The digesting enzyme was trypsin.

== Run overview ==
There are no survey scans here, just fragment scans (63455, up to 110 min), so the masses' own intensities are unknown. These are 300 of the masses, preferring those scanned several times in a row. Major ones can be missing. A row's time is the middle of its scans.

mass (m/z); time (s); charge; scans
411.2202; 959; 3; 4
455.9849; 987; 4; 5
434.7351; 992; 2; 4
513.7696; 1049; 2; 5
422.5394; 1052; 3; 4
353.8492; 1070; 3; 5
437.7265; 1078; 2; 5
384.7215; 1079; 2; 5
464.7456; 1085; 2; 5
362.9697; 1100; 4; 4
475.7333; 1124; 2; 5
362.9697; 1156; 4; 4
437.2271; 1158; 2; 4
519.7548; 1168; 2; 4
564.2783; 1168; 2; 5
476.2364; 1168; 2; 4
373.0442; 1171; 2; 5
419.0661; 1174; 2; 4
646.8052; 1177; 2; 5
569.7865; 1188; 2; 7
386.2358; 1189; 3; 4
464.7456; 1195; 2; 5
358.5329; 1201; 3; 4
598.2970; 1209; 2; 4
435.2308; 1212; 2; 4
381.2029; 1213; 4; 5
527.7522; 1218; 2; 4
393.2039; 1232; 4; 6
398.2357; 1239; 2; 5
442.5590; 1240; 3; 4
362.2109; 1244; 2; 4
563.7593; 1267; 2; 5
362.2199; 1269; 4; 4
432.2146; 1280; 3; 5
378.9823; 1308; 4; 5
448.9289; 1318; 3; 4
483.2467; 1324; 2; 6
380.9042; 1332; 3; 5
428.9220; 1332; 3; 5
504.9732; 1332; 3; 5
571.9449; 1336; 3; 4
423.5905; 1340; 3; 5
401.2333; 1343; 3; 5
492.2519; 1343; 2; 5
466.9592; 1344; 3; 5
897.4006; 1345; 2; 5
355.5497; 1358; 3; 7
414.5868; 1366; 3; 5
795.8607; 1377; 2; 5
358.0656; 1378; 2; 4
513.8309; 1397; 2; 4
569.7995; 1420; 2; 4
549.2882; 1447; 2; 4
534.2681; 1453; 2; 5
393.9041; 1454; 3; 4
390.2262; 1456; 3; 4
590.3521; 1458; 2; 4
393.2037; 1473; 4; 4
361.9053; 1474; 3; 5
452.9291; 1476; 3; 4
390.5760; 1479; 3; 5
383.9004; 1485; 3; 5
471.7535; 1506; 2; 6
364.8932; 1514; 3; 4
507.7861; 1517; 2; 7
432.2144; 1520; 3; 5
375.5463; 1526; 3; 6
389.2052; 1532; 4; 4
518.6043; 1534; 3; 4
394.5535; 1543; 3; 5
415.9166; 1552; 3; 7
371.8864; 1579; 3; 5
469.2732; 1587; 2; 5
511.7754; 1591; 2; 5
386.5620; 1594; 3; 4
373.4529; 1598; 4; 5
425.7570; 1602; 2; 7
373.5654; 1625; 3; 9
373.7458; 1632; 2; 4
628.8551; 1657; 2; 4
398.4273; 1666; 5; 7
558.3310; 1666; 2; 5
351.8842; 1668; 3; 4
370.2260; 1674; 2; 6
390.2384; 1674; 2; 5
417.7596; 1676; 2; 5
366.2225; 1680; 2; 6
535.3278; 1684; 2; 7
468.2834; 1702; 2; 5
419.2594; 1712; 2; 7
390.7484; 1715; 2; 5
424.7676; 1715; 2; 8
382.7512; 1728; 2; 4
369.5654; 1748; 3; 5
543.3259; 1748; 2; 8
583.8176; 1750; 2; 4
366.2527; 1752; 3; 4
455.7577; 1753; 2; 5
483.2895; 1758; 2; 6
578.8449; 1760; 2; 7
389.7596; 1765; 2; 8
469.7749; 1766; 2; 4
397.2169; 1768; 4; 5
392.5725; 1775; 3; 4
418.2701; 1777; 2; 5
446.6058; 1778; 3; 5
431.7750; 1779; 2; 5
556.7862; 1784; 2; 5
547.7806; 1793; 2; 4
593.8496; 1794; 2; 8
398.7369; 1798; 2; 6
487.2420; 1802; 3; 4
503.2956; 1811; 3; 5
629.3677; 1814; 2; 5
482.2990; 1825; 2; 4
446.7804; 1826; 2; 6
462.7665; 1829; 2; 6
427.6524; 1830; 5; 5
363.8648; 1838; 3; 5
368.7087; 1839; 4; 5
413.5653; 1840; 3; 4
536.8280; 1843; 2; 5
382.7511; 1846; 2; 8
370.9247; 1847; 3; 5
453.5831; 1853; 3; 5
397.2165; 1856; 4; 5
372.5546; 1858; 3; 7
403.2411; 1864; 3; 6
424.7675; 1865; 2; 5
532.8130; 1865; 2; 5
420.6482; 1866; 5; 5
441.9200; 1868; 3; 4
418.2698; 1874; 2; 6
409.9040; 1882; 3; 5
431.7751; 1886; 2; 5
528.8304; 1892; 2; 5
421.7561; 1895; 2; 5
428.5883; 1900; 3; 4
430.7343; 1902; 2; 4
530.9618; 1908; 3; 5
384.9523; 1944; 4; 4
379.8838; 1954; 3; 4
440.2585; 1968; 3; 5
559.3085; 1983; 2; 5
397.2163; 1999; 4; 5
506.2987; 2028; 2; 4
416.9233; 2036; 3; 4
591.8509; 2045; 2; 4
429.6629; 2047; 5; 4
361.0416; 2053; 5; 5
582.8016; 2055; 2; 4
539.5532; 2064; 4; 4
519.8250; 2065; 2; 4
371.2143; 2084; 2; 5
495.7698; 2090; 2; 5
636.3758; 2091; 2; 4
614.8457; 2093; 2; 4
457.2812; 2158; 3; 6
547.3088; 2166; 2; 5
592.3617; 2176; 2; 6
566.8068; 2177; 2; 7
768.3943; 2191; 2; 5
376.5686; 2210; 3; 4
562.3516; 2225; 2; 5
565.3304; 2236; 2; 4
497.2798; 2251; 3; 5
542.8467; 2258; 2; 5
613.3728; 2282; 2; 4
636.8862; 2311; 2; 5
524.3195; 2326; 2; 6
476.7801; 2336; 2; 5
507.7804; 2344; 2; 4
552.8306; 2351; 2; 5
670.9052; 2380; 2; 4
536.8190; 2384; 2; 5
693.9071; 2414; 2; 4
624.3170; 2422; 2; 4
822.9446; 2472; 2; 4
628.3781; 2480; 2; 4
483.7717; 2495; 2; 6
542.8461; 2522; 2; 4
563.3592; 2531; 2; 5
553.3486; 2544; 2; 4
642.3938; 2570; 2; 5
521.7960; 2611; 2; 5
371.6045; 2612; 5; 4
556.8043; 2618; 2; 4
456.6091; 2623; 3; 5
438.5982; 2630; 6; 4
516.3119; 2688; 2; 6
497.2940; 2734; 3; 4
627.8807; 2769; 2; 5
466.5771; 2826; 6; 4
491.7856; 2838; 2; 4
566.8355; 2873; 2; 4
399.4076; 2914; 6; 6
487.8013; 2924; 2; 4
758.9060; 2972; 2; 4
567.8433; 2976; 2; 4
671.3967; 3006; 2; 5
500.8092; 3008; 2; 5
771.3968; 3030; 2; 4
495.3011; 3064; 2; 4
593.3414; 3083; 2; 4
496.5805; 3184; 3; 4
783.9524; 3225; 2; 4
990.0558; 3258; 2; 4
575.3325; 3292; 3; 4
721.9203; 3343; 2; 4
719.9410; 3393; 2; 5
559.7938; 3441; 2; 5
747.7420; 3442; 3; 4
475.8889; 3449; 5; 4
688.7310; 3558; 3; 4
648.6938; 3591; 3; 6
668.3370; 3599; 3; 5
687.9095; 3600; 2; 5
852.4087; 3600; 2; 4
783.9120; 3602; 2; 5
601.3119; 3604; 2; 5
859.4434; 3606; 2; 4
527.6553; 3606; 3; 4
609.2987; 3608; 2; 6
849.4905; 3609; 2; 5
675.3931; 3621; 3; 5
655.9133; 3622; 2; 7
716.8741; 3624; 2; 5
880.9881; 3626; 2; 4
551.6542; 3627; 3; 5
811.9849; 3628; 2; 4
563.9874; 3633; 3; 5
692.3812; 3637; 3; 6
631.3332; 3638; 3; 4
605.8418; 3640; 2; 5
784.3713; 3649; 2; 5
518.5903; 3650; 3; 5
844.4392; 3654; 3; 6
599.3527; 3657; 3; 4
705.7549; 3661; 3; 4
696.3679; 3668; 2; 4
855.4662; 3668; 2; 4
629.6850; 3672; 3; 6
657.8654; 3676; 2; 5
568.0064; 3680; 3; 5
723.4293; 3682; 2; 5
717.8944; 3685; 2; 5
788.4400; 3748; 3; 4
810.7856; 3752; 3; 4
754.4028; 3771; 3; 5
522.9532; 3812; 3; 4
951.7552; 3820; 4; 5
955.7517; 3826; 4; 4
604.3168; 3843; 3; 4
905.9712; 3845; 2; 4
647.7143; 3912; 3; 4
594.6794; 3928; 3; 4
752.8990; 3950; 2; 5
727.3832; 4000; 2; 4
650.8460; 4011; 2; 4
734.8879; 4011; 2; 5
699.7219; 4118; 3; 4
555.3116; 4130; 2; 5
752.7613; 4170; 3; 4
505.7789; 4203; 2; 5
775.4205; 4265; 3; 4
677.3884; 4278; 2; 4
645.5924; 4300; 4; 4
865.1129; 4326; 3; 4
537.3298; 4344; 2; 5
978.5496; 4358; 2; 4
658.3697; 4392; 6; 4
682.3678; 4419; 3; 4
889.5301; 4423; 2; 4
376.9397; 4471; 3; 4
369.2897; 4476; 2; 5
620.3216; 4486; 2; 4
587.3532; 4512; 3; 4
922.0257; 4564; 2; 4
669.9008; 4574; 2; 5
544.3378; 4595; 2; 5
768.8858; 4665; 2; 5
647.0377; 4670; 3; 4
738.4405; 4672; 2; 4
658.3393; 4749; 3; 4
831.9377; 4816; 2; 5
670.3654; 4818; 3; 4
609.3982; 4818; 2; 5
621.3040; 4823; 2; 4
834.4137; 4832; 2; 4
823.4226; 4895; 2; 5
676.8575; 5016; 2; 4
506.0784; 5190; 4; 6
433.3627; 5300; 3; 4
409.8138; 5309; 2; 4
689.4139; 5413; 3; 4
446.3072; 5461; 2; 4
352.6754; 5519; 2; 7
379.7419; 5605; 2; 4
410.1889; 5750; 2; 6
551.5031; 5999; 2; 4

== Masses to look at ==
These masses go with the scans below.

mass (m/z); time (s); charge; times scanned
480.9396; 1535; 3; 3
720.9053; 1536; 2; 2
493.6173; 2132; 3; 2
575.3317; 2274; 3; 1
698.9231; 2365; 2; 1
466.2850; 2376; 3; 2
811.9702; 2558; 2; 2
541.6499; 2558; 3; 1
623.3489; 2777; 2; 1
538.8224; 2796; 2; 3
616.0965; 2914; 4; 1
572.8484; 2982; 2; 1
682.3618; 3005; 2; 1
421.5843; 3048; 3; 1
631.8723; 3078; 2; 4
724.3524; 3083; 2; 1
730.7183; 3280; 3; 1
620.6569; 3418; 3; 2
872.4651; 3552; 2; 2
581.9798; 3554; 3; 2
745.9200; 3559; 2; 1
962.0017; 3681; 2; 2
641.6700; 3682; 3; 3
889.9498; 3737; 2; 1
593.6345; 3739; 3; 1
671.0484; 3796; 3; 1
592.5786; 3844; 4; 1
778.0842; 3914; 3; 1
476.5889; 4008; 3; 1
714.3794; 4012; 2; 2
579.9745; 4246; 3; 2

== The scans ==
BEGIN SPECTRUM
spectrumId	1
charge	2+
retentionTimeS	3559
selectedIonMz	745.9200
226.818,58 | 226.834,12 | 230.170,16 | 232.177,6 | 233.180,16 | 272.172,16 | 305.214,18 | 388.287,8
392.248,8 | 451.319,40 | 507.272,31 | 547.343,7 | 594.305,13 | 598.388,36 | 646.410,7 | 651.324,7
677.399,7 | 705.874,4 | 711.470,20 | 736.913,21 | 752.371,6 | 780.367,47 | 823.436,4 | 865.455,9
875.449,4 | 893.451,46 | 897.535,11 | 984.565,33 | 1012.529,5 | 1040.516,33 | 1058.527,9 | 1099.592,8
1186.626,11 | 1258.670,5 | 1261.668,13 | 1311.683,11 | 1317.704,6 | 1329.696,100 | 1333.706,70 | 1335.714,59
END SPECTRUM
Top hit: (tmtpro)-SDSGELFK(tmtpro), probability 99%
Peaks accounted for: b5 (780.367), b6 (893.451), y1 (451.319), y2 (598.388), b7 (1040.516), y6 (984.565), b2 (507.272), precursor-H2O²⁺ (736.913), y3 (711.470), tag ion (305.214), b3 (594.305), y5 (897.535), a6 (865.455), b1 (392.248), y7 (1099.592), b4 (651.324), a5 (752.371), a7 (1012.529)

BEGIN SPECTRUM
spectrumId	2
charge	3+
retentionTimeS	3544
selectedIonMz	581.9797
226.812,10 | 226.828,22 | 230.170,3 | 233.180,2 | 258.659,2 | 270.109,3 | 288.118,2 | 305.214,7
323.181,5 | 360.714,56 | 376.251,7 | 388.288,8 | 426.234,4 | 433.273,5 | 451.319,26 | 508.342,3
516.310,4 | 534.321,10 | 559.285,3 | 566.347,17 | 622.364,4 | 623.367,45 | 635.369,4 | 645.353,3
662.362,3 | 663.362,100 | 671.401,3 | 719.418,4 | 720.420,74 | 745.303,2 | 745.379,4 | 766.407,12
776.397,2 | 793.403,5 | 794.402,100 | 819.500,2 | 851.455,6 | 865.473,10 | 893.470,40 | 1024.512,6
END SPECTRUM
Top hit: (tmtpro)-AGTEMVMPGDK(tmtpro), probability 99%
Peaks accounted for: b5 (794.402), b4 (663.362), y4 (720.420), y4²⁺ (360.714), y3 (623.367), b6 (893.470), y1 (451.319), y2 (566.347), a5 (766.407), a6 (865.473), b3 (534.321), tag ion (305.214), b1 (376.251), y5 (851.455), b7 (1024.512), b2 (433.273), b3-H2O (516.310), y5²⁺ (426.234), a4 (635.369), int(PGD) (270.109), b4-H2O (645.353), b5-H2O (776.397), int(GTE) (288.118)

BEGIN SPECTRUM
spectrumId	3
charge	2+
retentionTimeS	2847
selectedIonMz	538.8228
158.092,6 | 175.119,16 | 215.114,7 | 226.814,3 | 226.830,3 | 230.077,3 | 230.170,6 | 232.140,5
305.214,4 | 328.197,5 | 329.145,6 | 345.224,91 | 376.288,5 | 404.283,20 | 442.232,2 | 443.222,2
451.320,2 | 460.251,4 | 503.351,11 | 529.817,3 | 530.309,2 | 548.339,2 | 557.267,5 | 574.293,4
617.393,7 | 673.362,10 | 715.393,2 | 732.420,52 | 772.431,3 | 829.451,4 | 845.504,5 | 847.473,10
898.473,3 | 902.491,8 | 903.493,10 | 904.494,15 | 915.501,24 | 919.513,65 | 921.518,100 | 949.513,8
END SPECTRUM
Top hit: (tmtpro)-VVNDLGR, probability 99%
Peaks accounted for: y3 (345.224), b4 (732.420), b1 (404.283), y1 (175.119), b2 (503.351), y6 (673.362), b3 (617.393), y2-NH3 (215.114), int(VND) (329.145), y1-NH3 (158.092), a1 (376.288), y5-NH3 (557.267), y3-NH3 (328.197), y2 (232.140), b5 (845.504), tag ion (305.214), y5 (574.293), y4 (460.251), int(ND) (230.077), precursor-H2O²⁺ (529.817), y4-NH3 (443.222), precursor-NH3²⁺ (530.309), b4-NH3 (715.393), int(VNDL) (442.232)

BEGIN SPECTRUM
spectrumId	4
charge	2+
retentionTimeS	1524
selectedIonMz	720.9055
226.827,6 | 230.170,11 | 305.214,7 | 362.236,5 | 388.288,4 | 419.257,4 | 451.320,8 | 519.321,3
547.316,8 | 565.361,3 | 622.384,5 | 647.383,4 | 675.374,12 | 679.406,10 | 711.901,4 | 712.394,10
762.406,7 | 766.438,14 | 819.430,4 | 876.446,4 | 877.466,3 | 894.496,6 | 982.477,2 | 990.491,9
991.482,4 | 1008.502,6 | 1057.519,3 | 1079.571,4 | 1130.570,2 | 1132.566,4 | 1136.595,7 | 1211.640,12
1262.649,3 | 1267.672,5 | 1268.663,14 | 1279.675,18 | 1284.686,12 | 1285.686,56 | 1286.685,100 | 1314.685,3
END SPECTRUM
Top hit: (tmtpro)-GGQQSGGNK(tmtpro), probability 99%
Peaks accounted for: y5 (766.438), b4 (675.374), y4 (679.406), precursor-NH3²⁺ (712.394), b8 (990.491), y1 (451.320), b3 (547.316), b5 (762.406), tag ion (305.214), y6 (894.496), y3 (622.384), b1 (362.236), precursor-H2O²⁺ (711.901), b6 (819.430), b2 (419.257), a4 (647.383), y8 (1079.571), b7 (876.446), y2 (565.361), y6-NH3 (877.466), a3 (519.321)

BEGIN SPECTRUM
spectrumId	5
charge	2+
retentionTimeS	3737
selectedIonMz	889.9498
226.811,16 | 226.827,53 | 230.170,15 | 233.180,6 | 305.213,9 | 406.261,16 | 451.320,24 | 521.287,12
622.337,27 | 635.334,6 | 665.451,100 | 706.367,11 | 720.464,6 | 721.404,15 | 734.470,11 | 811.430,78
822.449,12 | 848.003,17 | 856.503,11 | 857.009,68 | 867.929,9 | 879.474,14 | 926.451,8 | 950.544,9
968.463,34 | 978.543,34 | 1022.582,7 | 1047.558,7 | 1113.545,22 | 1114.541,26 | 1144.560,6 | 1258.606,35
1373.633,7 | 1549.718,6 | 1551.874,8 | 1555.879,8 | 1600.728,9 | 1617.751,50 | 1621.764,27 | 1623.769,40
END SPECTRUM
Top hit: (tmtpro)-TDNAFDLGTTTYR, probability 99%
Peaks accounted for: y7 (811.430), y11 (1258.606), b6 (968.463), b1 (406.261), b2 (521.287), b4 (706.367), tag ion (305.213), y8 (926.451), y12 (1373.633), b3 (635.334), y10 (1144.560)

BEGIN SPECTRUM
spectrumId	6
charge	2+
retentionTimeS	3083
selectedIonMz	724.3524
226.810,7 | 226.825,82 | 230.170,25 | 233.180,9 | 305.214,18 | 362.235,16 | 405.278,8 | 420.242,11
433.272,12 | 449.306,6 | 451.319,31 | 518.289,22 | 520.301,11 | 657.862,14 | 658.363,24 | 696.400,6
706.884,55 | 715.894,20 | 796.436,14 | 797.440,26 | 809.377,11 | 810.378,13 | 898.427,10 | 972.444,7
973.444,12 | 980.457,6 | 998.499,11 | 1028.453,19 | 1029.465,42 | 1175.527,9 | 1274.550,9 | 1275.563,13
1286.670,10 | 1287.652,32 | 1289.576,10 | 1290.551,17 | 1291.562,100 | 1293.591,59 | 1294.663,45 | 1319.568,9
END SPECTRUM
Top hit: (tmtpro)-DMSNGYMAVR, probability 90%
Peaks accounted for: y9 (1028.453), tag ion (305.214), y7 (810.378), b5 (809.377), b1 (420.242), b6 (972.444)

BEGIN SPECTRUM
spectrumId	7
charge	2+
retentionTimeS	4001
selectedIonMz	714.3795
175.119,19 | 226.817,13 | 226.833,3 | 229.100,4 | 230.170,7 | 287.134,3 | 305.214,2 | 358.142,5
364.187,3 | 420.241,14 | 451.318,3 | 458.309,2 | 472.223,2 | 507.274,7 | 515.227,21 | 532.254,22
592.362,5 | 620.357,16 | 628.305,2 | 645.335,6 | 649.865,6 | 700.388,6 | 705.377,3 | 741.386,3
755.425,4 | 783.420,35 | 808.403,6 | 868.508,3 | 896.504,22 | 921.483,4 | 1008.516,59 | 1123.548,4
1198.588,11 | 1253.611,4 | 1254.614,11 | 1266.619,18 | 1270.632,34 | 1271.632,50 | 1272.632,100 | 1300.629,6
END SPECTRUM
Top hit: (tmtpro)-DSIYIPMER, probability 99%
Peaks accounted for: y8 (1008.516), b4 (783.420), y4 (532.254), b5 (896.504), y4-NH3 (515.227), y1 (175.119), b3 (620.357), b1 (420.241), b2 (507.274), y6 (808.403), y5 (645.335), int(PME) (358.142), a3 (592.362), y7 (921.483), a4 (755.425), int(PM) (229.100), precursor-H2O²⁺ (705.377), a5 (868.508), y2-NH3 (287.134), int(SIY) (364.187), tag ion (305.214)

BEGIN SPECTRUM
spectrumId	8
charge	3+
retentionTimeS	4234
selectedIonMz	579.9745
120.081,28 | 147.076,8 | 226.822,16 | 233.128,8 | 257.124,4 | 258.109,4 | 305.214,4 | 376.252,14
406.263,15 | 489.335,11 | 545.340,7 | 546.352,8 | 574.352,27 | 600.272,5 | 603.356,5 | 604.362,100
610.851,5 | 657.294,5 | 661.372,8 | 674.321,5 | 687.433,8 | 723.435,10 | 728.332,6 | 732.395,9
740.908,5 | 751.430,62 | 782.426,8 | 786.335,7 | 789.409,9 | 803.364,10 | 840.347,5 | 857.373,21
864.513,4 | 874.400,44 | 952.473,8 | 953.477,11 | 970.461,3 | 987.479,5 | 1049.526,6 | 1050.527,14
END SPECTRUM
Top hit: (tmtpro)-ALDFIAERENQQ, probability 99%
Peaks accounted for: b3 (604.362), b4 (751.430), y7 (874.400), imm. F (120.081), y7-NH3 (857.373), b1 (376.252), b2 (489.335), a4 (723.435), y6 (803.364), b10²⁺ (732.395), y1 (147.076), y6-NH3 (786.335), y5 (674.321), b8²⁺ (610.851), y8 (987.479), y5-NH3 (657.294), b5 (864.513), y2-NH3 (258.109), tag ion (305.214), y2-H2O (257.124), y8-NH3 (970.461)
Probably mixed in: (tmtpro)-TPAIPYEDLSVAR, 3+, precursor 579.32. Ions: y5 (545.340), b3 (574.352), b4 (687.433), y7 (789.409), y8 (952.473), y9 (1049.526)

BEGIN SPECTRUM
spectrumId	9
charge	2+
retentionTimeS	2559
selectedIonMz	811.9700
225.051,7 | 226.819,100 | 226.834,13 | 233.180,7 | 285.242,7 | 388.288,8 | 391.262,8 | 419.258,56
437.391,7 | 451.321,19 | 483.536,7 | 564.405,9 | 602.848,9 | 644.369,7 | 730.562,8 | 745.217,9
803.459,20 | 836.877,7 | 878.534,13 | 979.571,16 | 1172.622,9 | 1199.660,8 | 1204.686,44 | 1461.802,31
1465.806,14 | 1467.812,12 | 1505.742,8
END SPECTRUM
Top hit: (tmtpro)-NPQTGEQIK(tmtpro), probability 98%
Peaks accounted for: b1 (419.258), y8 (1204.686), precursor-NH3²⁺ (803.459), y1 (451.321), y6 (979.571), y5 (878.534), b8 (1172.622), y8²⁺ (602.848), y2 (564.405), a1 (391.262), b3 (644.369)

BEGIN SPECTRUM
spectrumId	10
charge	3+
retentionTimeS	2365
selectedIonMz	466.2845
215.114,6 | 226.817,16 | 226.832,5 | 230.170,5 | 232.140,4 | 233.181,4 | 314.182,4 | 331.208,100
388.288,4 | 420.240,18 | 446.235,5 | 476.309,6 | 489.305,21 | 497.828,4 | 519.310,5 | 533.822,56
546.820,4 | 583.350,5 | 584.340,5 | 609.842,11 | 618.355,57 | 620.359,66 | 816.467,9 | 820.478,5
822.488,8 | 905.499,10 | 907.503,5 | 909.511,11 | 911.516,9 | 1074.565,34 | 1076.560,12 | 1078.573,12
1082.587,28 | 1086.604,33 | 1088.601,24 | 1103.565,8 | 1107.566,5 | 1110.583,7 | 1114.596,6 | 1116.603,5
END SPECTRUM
Top hit: (tmtpro)-DVK(tmtpro)DVGR, probability 98%
Peaks accounted for: y3 (331.208), b4²⁺ (533.822), y6²⁺ (489.305), b1 (420.240), b3²⁺ (476.309), y2-NH3 (215.114), b5²⁺ (583.350), y4 (446.235), b2 (519.310), y3-NH3 (314.182), y2 (232.140)

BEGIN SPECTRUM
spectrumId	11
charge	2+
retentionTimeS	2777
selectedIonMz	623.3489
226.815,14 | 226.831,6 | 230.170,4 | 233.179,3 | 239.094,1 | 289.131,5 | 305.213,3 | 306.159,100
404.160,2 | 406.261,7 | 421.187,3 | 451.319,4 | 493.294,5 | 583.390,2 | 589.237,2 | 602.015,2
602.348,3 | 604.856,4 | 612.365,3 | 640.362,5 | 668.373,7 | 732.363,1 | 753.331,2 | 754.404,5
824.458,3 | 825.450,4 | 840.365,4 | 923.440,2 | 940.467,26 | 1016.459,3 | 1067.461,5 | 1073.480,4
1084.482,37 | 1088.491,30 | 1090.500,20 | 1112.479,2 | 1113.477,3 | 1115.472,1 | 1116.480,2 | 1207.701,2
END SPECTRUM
Top hit: unidentified

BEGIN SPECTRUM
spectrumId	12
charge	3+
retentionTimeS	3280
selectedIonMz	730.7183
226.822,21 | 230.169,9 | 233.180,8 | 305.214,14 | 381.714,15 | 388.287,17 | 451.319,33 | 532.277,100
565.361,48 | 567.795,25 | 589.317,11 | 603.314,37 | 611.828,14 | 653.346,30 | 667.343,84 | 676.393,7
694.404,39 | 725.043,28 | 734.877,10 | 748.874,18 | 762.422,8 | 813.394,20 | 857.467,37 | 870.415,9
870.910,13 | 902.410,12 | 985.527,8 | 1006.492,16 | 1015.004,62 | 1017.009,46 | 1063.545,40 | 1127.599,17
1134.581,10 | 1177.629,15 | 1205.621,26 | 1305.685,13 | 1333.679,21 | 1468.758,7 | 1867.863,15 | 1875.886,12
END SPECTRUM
Top hit: (tmtpro)-WRDSVDAAQYENK(tmtpro), probability 99%
Peaks accounted for: b6²⁺ (532.277), b9²⁺ (667.343), y2 (565.361), b6 (1063.545), y3 (694.404), b8²⁺ (603.314), y4 (857.467), y1 (451.319), precursor-NH3³⁺ (725.043), b8 (1205.621), b7²⁺ (567.795), b9 (1333.679), b11²⁺ (813.394), b10²⁺ (748.874), y7 (1127.599), a8 (1177.629), b3²⁺ (381.714), tag ion (305.214), a9 (1305.685), b12²⁺ iso1 (870.910), b7 (1134.581), b12²⁺ (870.415), y5 (985.527), b3 (762.422), y3-H2O (676.393)

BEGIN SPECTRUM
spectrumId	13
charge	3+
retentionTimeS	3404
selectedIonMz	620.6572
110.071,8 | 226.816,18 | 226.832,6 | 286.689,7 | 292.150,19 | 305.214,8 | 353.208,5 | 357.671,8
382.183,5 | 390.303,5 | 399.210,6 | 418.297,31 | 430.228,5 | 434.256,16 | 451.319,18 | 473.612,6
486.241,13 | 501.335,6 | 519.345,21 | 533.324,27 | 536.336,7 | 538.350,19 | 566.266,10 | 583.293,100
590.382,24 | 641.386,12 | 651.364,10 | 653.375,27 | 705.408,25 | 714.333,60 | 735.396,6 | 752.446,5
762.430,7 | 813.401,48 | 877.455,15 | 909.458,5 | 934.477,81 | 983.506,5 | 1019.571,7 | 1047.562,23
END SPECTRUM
Top hit: (tmtpro)-ITADGDGLVMPSHSR, probability 99%
Peaks accounted for: y5 (583.293), b7 (934.477), y6 (714.333), y7 (813.401), b1 (418.297), b4 (705.408), b3 (590.382), b8 (1047.562), b2 (519.345), y5²⁺ (292.150), b6 (877.455), y4 (486.241), y5-NH3 (566.266), imm. H (110.071), tag ion (305.214), y6²⁺ (357.671), a8 (1019.571), b5 (762.430), y3 (399.210), b2-H2O (501.335), y9 (983.506), a1 (390.303), y3-NH3 (382.183), y8-NH3 (909.458)

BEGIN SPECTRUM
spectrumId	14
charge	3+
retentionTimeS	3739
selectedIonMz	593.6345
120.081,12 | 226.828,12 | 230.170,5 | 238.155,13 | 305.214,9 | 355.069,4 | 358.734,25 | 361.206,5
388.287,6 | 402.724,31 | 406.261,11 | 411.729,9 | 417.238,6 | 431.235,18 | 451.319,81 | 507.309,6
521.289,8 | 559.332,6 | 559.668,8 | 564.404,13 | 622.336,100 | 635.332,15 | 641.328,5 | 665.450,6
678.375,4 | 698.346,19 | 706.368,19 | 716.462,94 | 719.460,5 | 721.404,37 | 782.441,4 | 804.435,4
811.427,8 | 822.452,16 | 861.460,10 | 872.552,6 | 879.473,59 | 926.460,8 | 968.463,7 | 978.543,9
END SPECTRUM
The same neutral mass as scan 5, in a different charge state and at about the same time. Shared peaks include that scan's b1, b2, b3, b4, b6, y7 and y8.
Top hit: (tmtpro)-TDNAFDLGTTTYR, probability 99%
Peaks accounted for: y6 (698.346), b4 (706.368), b3 (635.332), imm. F (120.081), b1 (406.261), tag ion (305.214), y8 (926.460), y7 (811.427), b2 (521.289), b6 (968.463), y5 (641.328), a4 (678.375)

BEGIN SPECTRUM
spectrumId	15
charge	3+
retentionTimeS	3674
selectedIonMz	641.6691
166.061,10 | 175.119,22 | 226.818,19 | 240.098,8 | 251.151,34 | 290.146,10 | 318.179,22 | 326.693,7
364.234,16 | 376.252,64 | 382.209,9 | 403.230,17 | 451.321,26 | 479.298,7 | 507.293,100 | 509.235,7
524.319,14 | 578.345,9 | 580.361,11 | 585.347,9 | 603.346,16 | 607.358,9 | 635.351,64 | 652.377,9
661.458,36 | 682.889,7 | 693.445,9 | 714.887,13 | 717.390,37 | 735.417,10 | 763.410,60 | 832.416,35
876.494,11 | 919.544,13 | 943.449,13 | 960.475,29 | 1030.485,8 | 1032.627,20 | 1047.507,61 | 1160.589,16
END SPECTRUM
Top hit: (tmtpro)-AMQQLSQDNSIIDR, probability 99%
Peaks accounted for: b2 (507.293), b3 (635.351), b1 (376.252), y9 (1047.507), b4 (763.410), y6 (717.390), y7 (832.416), y8 (960.475), y1 (175.119), y3 (403.230), y5 (603.346), y10 (1160.589), y8-NH3 (943.449), b5 (876.494), a4 (735.417), y2 (290.146), a3 (607.358), y9-NH3 (1030.485), a2 (479.298)

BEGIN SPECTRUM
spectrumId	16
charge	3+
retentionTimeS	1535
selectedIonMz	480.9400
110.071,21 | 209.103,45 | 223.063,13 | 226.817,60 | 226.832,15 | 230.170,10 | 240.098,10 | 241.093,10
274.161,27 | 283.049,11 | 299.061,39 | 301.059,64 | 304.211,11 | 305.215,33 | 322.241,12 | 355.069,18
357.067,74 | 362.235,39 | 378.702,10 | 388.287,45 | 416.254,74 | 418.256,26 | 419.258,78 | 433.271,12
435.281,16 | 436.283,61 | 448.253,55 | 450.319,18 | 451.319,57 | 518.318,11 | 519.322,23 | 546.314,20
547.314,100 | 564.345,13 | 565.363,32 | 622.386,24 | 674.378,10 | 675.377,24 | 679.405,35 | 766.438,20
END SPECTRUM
Same neutral mass as scan 4, at another charge and at about the same time. The peaks in common include that scan's b2, b3, b4, y1, y2, y3, y4 and y5.
Top hit: (tmtpro)-GGQQSGGNK(tmtpro), probability 99%
Peaks accounted for: b3 (547.314), b2 (419.258), y1 (451.319), b1 (362.235), y4 (679.405), tag ion (305.215), y2 (565.363), b4 (675.377), y3 (622.386), a3 (519.322), y5 (766.438)

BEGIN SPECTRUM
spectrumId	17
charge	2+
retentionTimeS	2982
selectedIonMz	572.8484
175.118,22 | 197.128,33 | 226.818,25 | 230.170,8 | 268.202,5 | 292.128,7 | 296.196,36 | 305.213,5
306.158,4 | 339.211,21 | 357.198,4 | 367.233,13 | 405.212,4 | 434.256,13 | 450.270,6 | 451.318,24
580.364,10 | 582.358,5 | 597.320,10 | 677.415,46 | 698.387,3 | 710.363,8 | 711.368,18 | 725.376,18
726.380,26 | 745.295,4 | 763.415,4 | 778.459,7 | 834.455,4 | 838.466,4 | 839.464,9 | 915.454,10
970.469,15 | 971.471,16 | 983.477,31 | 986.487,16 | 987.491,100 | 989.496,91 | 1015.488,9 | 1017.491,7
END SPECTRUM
Top hit: no confident match

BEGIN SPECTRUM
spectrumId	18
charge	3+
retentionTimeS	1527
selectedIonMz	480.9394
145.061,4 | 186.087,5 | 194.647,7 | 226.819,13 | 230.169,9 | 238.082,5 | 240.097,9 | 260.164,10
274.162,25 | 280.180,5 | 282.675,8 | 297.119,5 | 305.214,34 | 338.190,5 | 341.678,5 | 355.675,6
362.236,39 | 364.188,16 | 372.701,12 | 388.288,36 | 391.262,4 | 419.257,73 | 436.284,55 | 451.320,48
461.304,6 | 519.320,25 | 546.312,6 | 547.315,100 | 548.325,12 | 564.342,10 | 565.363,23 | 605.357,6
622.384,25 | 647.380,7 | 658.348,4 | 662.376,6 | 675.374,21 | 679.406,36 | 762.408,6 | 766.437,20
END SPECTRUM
Same neutral mass as scan 4, in a different charge state and at about the same time. The peaks in common include scan 4's b3, b4, b5, y1, y2, y3, y4 and y5.
Top hit: (tmtpro)-GGQQSGGNK(tmtpro), probability 99%
Peaks accounted for: b3 (547.315), b2 (419.257), y1 (451.320), b1 (362.236), y4 (679.406), tag ion (305.214), a3 (519.320), y3 (622.384), y2 (565.363), b4 (675.374), y5 (766.437), a4 (647.380), b5 (762.408), y4-NH3 (662.376), y3-NH3 (605.357), int(GQ) (186.087), b4-NH3 (658.348), a2 (391.262), int(SG) (145.061)

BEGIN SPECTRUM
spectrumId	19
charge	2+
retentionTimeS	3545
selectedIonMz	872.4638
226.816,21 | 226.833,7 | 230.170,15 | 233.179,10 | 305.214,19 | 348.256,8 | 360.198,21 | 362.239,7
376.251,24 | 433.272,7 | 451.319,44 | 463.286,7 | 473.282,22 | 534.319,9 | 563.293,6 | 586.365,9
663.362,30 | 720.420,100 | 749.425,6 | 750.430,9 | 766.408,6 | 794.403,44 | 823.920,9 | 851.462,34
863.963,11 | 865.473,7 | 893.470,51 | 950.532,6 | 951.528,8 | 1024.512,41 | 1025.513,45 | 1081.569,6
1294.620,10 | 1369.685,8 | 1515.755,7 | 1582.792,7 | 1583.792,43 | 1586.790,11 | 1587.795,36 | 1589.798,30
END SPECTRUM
Same neutral mass as scan 2, in a different charge state and at about the same time. Recurring here: that scan's b3, b4, b5, b6, b7, y1, y4 and y5.
Top hit: (tmtpro)-AGTEMVMPGDK(tmtpro), probability 99%
Peaks accounted for: y4 (720.420), b6 (893.470), b7 iso1 (1025.513), b5 (794.403), y1 (451.319), b7 (1024.512), y5 (851.462), b4 (663.362), b1 (376.251), tag ion (305.214), b3 (534.319), a1 (348.256), y6 iso1 (951.528), a6 (865.473), b2 (433.272), y6 (950.532), a5 (766.408), y7 (1081.569)

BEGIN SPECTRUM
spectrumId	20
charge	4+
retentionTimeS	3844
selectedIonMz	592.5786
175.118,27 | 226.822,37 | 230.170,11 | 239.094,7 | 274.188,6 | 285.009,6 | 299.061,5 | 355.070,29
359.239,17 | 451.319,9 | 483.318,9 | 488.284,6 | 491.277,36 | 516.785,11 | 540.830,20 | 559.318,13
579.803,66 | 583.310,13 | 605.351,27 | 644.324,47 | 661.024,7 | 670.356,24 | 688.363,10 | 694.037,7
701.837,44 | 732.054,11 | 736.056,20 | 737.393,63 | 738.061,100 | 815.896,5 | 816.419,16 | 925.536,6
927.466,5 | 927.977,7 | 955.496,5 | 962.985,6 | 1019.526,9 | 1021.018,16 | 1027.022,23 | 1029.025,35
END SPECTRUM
Top hit: (tmtpro)-K(tmtpro)LDDEWRQEAEALR, probability 99%
Peaks accounted for: y9²⁺ (579.803), y10²⁺ (644.324), y11²⁺ (701.837), b5²⁺ (605.351), y1 (175.118), b11³⁺ (670.356), b4²⁺ (540.830), y3 (359.239), y7 (816.419), y5 (559.318), y6 (688.363), b3²⁺ (483.318), b12³⁺ (694.037), y4 (488.284), y13²⁺ (815.896), y8-NH3 (955.496)

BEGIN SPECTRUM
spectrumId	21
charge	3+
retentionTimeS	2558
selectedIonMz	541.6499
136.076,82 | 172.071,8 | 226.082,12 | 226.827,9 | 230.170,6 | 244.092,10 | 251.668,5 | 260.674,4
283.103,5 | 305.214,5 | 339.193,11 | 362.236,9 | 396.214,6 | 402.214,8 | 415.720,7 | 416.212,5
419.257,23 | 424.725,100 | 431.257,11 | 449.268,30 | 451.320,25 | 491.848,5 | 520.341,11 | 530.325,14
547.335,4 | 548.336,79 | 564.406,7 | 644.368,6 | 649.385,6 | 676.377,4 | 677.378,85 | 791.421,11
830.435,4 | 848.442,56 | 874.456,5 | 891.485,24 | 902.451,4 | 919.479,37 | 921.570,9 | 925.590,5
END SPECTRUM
The same neutral mass as scan 9, at another charge and at about the same time. Shared peaks include scan 9's b1, b3, y1 and y2.
Top hit: (tmtpro)-NPQTGEQIK(tmtpro), probability 90%
Peaks accounted for: y1 (451.320), b1 (419.257), y5-NH3²⁺ (431.257), y2 (564.406), b3 (644.368), tag ion (305.214)

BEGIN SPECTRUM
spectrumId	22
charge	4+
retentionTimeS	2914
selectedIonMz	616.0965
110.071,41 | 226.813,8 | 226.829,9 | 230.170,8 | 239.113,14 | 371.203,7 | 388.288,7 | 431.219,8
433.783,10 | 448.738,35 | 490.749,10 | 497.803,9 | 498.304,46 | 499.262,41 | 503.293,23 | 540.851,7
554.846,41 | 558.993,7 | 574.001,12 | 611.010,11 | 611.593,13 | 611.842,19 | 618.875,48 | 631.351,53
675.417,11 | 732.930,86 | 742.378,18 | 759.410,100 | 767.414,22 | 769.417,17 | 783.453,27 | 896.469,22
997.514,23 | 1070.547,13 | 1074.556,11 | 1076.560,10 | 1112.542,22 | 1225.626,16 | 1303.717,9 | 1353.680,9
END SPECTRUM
Top hit: (tmtpro)-K(tmtpro)EEIQLDTHQQSQLR, probability 99%
Peaks accounted for: y6 (759.410), b7²⁺ (732.930), y5 (631.351), b5²⁺ (618.875), b3²⁺ (498.304), y8²⁺ (499.262), b4²⁺ (554.846), imm. H (110.071), y7²⁺ (448.738), b8²⁺ (783.453), y4 (503.293), y8 (997.514), y7 (896.469), y9 (1112.542), precursor-NH3⁴⁺ (611.842), y6-NH3 (742.378), y10 (1225.626), int(TH) (239.113), precursor-H2O⁴⁺ (611.593), b6²⁺ (675.417), b10³⁺ (611.010), b2²⁺ (433.783), y8-NH3²⁺ (490.749), y11 (1353.680), y6-H2O²⁺ (371.203)

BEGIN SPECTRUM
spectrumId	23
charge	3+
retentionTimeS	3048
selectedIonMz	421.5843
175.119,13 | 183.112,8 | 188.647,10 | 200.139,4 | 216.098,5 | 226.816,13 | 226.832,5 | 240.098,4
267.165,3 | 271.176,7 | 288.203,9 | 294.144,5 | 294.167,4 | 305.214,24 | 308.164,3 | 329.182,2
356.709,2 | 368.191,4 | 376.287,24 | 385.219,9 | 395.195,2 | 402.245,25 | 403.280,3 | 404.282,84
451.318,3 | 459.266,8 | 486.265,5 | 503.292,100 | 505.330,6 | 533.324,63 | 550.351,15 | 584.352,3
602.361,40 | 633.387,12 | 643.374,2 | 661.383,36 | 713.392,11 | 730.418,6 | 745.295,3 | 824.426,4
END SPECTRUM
Top hit: (tmtpro)-VEQVTNLR, probability 99%
Peaks accounted for: y4 (503.292), b1 (404.282), b2 (533.324), y5 (602.361), b3 (661.383), y3 (402.245), a1 (376.287), tag ion (305.214), y1 (175.119), a3 (633.387), y6-NH3 (713.392), y2 (288.203), y3-NH3 (385.219), y2-NH3 (271.176), a2 (505.330), y6 (730.418), int(TN) (216.098), y4-NH3 (486.265), y5-H2O (584.352), int(QVT) (329.182), y6-H2O²⁺ (356.709), b3-H2O (643.374)

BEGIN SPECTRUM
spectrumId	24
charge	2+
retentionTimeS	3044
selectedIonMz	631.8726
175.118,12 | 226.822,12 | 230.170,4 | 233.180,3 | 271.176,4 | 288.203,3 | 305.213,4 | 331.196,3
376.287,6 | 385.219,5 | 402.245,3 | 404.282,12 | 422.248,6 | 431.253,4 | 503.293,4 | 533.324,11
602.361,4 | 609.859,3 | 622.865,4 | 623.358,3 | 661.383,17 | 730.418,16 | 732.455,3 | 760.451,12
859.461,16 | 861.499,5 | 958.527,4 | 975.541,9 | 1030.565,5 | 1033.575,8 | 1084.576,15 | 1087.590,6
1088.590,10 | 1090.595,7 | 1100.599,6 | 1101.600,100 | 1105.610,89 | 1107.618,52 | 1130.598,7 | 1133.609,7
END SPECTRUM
The same neutral mass as scan 23, at another charge and at about the same time. Shared peaks include scan 23's b2, b3, y1, y2, y3, y4, y5 and y6.
Top hit: (tmtpro)-VEQVTNLR, probability 99%
Peaks accounted for: b3 (661.383), y7 (859.461), y6 (730.418), b1 (404.282), y1 (175.118), b4 (760.451), b2 (533.324), b6 (975.541), a1 (376.287), b5 (861.499), y3-NH3 (385.219), y2-NH3 (271.176), y4 (503.293), precursor-H2O²⁺ (622.865), tag ion (305.213), y5 (602.361), precursor-NH3²⁺ (623.358), y2 (288.203), a4 (732.455), y3 (402.245)

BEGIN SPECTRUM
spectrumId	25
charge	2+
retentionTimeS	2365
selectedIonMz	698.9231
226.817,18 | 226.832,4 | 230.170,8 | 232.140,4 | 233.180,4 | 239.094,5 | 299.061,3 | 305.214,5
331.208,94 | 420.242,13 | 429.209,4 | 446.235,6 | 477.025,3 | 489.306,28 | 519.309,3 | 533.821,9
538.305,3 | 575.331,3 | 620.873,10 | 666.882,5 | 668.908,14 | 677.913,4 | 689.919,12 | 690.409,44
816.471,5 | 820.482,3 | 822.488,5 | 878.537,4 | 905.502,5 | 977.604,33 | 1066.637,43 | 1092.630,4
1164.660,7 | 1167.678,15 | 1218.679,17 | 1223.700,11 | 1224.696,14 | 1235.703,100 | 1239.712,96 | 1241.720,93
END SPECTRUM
The same neutral mass as scan 10, in a different charge state and at about the same time. Shared peaks include scan 10's b1, b2, b4²⁺, y2, y3, y4 and y6²⁺.
Top hit: (tmtpro)-DVK(tmtpro)DVGR, probability 98%
Peaks accounted for: y3 (331.208), precursor-NH3²⁺ (690.409), b4 (1066.637), y6 (977.604), y6²⁺ (489.306), b1 (420.242), precursor-H2O²⁺ (689.919), b4²⁺ (533.821), y4 (446.235), tag ion (305.214), y4-NH3 (429.209), y5 (878.537), y2 (232.140), b2 (519.309)

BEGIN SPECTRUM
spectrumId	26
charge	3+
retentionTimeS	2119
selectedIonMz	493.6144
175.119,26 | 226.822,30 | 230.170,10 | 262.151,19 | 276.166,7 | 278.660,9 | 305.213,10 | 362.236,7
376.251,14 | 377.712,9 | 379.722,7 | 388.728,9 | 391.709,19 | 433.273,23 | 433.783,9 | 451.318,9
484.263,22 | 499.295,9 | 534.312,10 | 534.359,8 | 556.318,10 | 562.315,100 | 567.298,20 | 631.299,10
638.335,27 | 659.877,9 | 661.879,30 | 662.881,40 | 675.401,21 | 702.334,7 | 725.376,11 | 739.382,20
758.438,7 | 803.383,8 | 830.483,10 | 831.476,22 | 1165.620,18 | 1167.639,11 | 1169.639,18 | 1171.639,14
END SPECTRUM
Top hit: (tmtpro)-GHGPEVM(ox)K(tmtpro), probability 90%
Peaks accounted for: b5²⁺ (391.709), tag ion (305.213), b3 (556.318), y1 (451.318), b3²⁺ (278.660), b2 (499.295), y2-CH4SO (534.359), b1 (362.236)
Probably mixed in: (tmtpro)-AGEITAM(ox)AHTR, 3+, precursor 493.26. Ions: y1 (175.119), y2 (276.166), b2 (433.273), y4 (484.263), b3 (562.315), y5 (631.299), b4 (675.401), y6 (702.334), y7 (803.383)

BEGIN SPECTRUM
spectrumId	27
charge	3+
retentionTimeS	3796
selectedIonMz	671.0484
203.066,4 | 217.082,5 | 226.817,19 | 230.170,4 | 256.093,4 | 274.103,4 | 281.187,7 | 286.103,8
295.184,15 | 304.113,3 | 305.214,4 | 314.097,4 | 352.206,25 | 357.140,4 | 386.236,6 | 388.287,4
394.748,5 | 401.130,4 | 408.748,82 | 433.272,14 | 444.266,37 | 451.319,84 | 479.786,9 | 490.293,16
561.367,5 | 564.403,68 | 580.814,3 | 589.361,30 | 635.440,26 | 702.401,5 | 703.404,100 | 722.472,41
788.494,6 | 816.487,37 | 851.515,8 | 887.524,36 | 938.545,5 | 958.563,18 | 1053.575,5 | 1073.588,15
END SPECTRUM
Top hit: (tmtpro)-QGVNLAADSESALK(tmtpro), probability 99%
Peaks accounted for: b4 (703.404), y1 (451.319), y2 (564.403), y4 (722.472), b5 (816.487), b6 (887.524), b3 (589.361), y3 (635.440), b7 (958.563), b2 (490.293), b8 (1073.588), b1 (433.272), y5 (851.515), int(SES-H2O) (286.103), a5 (788.494), int(SE) (217.082), y7 (1053.575), y6 (938.545), a3 (561.367), int(ADS) (274.103), int(ADS-H2O) (256.093), int(DS) (203.066), tag ion (305.214), int(SES) (304.113)

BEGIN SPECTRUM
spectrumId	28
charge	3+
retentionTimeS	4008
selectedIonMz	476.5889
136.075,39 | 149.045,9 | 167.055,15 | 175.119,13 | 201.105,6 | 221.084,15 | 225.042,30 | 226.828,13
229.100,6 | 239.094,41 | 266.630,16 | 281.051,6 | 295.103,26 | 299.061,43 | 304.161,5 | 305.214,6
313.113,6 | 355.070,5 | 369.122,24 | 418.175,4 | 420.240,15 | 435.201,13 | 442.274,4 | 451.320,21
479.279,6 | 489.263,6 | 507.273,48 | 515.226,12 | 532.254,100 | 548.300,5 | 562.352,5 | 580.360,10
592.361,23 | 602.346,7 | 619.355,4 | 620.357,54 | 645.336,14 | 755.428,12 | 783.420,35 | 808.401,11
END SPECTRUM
Same neutral mass as scan 7, at another charge and at about the same time. The peaks in common include that scan's b1, b2, b3, b4, y1, y4, y5 and y6.
Top hit: (tmtpro)-DSIYIPMER, probability 99%
Peaks accounted for: y4 (532.254), b3 (620.357), b2 (507.273), imm. Y (136.075), b4 (783.420), a3 (592.361), y4²⁺ (266.630), b1 (420.240), y5 (645.336), y1 (175.119), y3 (435.201), y4-NH3 (515.226), a4 (755.428), y6 (808.401), b3-H2O (602.346), b2-H2O (489.263), tag ion (305.214), int(PM-CO) (201.105), a2 (479.279), int(PM) (229.100), y2 (304.161), y3-NH3 (418.175)

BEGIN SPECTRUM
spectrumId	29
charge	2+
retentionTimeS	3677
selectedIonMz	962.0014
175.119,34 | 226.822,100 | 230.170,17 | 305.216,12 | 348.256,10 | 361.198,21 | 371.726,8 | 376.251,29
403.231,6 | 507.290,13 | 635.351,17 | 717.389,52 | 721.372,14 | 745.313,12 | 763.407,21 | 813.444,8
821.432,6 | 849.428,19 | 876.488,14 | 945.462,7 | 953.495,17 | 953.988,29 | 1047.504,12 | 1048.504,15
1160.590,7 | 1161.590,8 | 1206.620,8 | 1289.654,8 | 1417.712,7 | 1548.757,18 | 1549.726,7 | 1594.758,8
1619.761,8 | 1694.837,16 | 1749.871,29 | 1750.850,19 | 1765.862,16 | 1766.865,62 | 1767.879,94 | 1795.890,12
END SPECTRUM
The same neutral mass as scan 15, in a different charge state and at about the same time. Shared peaks include scan 15's b3, b4, b5, y1, y3, y6, y9 and y10.
Top hit: (tmtpro)-AMQQLSQDNSIIDR, probability 99%
Peaks accounted for: y6 (717.389), y1 (175.119), b1 (376.251), b4 (763.407), precursor-NH3²⁺ (953.495), b3 (635.351), y9 iso1 (1048.504), b5 (876.488), b2 (507.290), tag ion (305.216), y9 (1047.504), a1 (348.256), y10 iso1 (1161.590), b8 (1206.620), y10 (1160.590), y3 (403.231)

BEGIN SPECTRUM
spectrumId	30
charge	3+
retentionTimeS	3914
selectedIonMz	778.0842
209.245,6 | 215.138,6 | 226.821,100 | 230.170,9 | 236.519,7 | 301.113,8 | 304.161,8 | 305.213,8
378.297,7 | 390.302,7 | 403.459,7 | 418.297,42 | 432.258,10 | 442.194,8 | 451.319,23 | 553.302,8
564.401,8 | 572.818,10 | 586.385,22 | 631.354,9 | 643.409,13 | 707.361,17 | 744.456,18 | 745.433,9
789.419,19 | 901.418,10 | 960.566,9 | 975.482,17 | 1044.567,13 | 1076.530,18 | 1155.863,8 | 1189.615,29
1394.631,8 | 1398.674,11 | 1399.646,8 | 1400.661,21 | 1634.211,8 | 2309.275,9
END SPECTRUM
Top hit: (tmtpro)-LPAGTN(deam)GQVLTADSAQASGLR, probability 80%; or (tmtpro)-LPAGTNGQ(deam)VLTADSAQASGLR, probability 5%
Fragments explained for the leading candidate: b1 (418.297), y12 (1189.615), b3 (586.385), y8 (789.419), b5 (744.456), y11 (1076.530), y10 (975.482), b8 (1044.567), b4 (643.409), y4 (432.258), y6 (631.354), int(N(deam)GQ) (301.113), tag ion (305.213), int(PAGTN(deam)) (442.194), a1 (390.302)

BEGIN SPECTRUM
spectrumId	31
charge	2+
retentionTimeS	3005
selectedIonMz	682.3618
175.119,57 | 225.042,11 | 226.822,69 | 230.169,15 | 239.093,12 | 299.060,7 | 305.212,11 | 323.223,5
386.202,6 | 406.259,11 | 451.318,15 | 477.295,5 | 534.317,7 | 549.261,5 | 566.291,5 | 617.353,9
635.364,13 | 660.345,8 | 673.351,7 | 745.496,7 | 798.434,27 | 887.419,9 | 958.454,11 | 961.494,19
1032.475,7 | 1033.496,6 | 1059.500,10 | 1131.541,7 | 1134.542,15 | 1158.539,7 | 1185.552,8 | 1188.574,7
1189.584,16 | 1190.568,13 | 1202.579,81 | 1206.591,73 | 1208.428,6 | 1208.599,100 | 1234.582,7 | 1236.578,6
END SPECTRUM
Top hit: (tmtpro)-TAGTYYLDR, probability 99%
Peaks accounted for: y1 (175.119), b5 (798.434), b6 (961.494), b8 (1189.584), b4 (635.364), y8 (958.454), b1 (406.259), tag ion (305.212), y7 (887.419), b4-H2O (617.353), precursor-H2O²⁺ (673.351), b3 (534.317), y3-NH3 (386.202), y4 (566.291), b2 (477.295), y4-NH3 (549.261)

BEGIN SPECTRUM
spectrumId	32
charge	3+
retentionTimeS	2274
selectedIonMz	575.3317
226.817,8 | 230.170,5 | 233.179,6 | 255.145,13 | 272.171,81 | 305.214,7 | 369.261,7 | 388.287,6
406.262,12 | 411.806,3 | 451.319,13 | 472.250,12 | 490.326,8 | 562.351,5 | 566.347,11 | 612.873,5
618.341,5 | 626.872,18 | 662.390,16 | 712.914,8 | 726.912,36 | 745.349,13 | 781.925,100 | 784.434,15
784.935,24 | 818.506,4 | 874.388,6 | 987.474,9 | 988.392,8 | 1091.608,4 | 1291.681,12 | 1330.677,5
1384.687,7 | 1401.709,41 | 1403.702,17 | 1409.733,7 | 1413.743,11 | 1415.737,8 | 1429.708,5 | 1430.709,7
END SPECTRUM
Top hit: (tmtpro)-K(tmtpro)IESGEAEPR, probability 99%
Peaks accounted for: y2 (272.171), b8²⁺ (726.912), b6²⁺ (626.872), b7²⁺ (662.390), y7 (745.349), y2-NH3 (255.145), y4 (472.250), y9 (987.474), b3²⁺ (490.326), tag ion (305.214), b1²⁺ (369.261), y8 (874.388), b5²⁺ (562.351)

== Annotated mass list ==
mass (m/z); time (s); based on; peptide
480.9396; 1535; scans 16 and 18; (tmtpro)-GGQQSGGNK(tmtpro)
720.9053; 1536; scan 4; (tmtpro)-GGQQSGGNK(tmtpro)
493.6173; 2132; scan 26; (tmtpro)-GHGPEVM(ox)K(tmtpro)
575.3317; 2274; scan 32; (tmtpro)-K(tmtpro)IESGEAEPR
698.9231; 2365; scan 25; (tmtpro)-DVK(tmtpro)DVGR
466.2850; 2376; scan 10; (tmtpro)-DVK(tmtpro)DVGR
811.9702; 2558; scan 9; (tmtpro)-NPQTGEQIK(tmtpro)
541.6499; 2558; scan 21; (tmtpro)-NPQTGEQIK(tmtpro)
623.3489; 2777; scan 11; unassigned
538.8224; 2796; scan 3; (tmtpro)-VVNDLGR
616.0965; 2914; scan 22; (tmtpro)-K(tmtpro)EEIQLDTHQQSQLR
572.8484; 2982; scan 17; unassigned
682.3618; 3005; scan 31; (tmtpro)-TAGTYYLDR
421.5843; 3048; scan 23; (tmtpro)-VEQVTNLR
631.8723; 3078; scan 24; (tmtpro)-VEQVTNLR
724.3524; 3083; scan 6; (tmtpro)-DMSNGYMAVR
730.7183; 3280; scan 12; (tmtpro)-WRDSVDAAQYENK(tmtpro)
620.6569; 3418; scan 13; (tmtpro)-ITADGDGLVMPSHSR
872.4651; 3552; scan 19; (tmtpro)-AGTEMVMPGDK(tmtpro)
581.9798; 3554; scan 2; (tmtpro)-AGTEMVMPGDK(tmtpro)
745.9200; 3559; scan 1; (tmtpro)-SDSGELFK(tmtpro)
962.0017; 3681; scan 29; (tmtpro)-AMQQLSQDNSIIDR
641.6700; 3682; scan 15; (tmtpro)-AMQQLSQDNSIIDR
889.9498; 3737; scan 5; (tmtpro)-TDNAFDLGTTTYR
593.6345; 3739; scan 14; (tmtpro)-TDNAFDLGTTTYR
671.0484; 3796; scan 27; (tmtpro)-QGVNLAADSESALK(tmtpro)
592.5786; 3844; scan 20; (tmtpro)-K(tmtpro)LDDEWRQEAEALR
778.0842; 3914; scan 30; (tmtpro)-LPAGTN(deam)GQVLTADSAQASGLR (uncertain)
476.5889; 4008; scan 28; (tmtpro)-DSIYIPMER
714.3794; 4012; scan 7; (tmtpro)-DSIYIPMER
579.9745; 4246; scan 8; (tmtpro)-ALDFIAERENQQ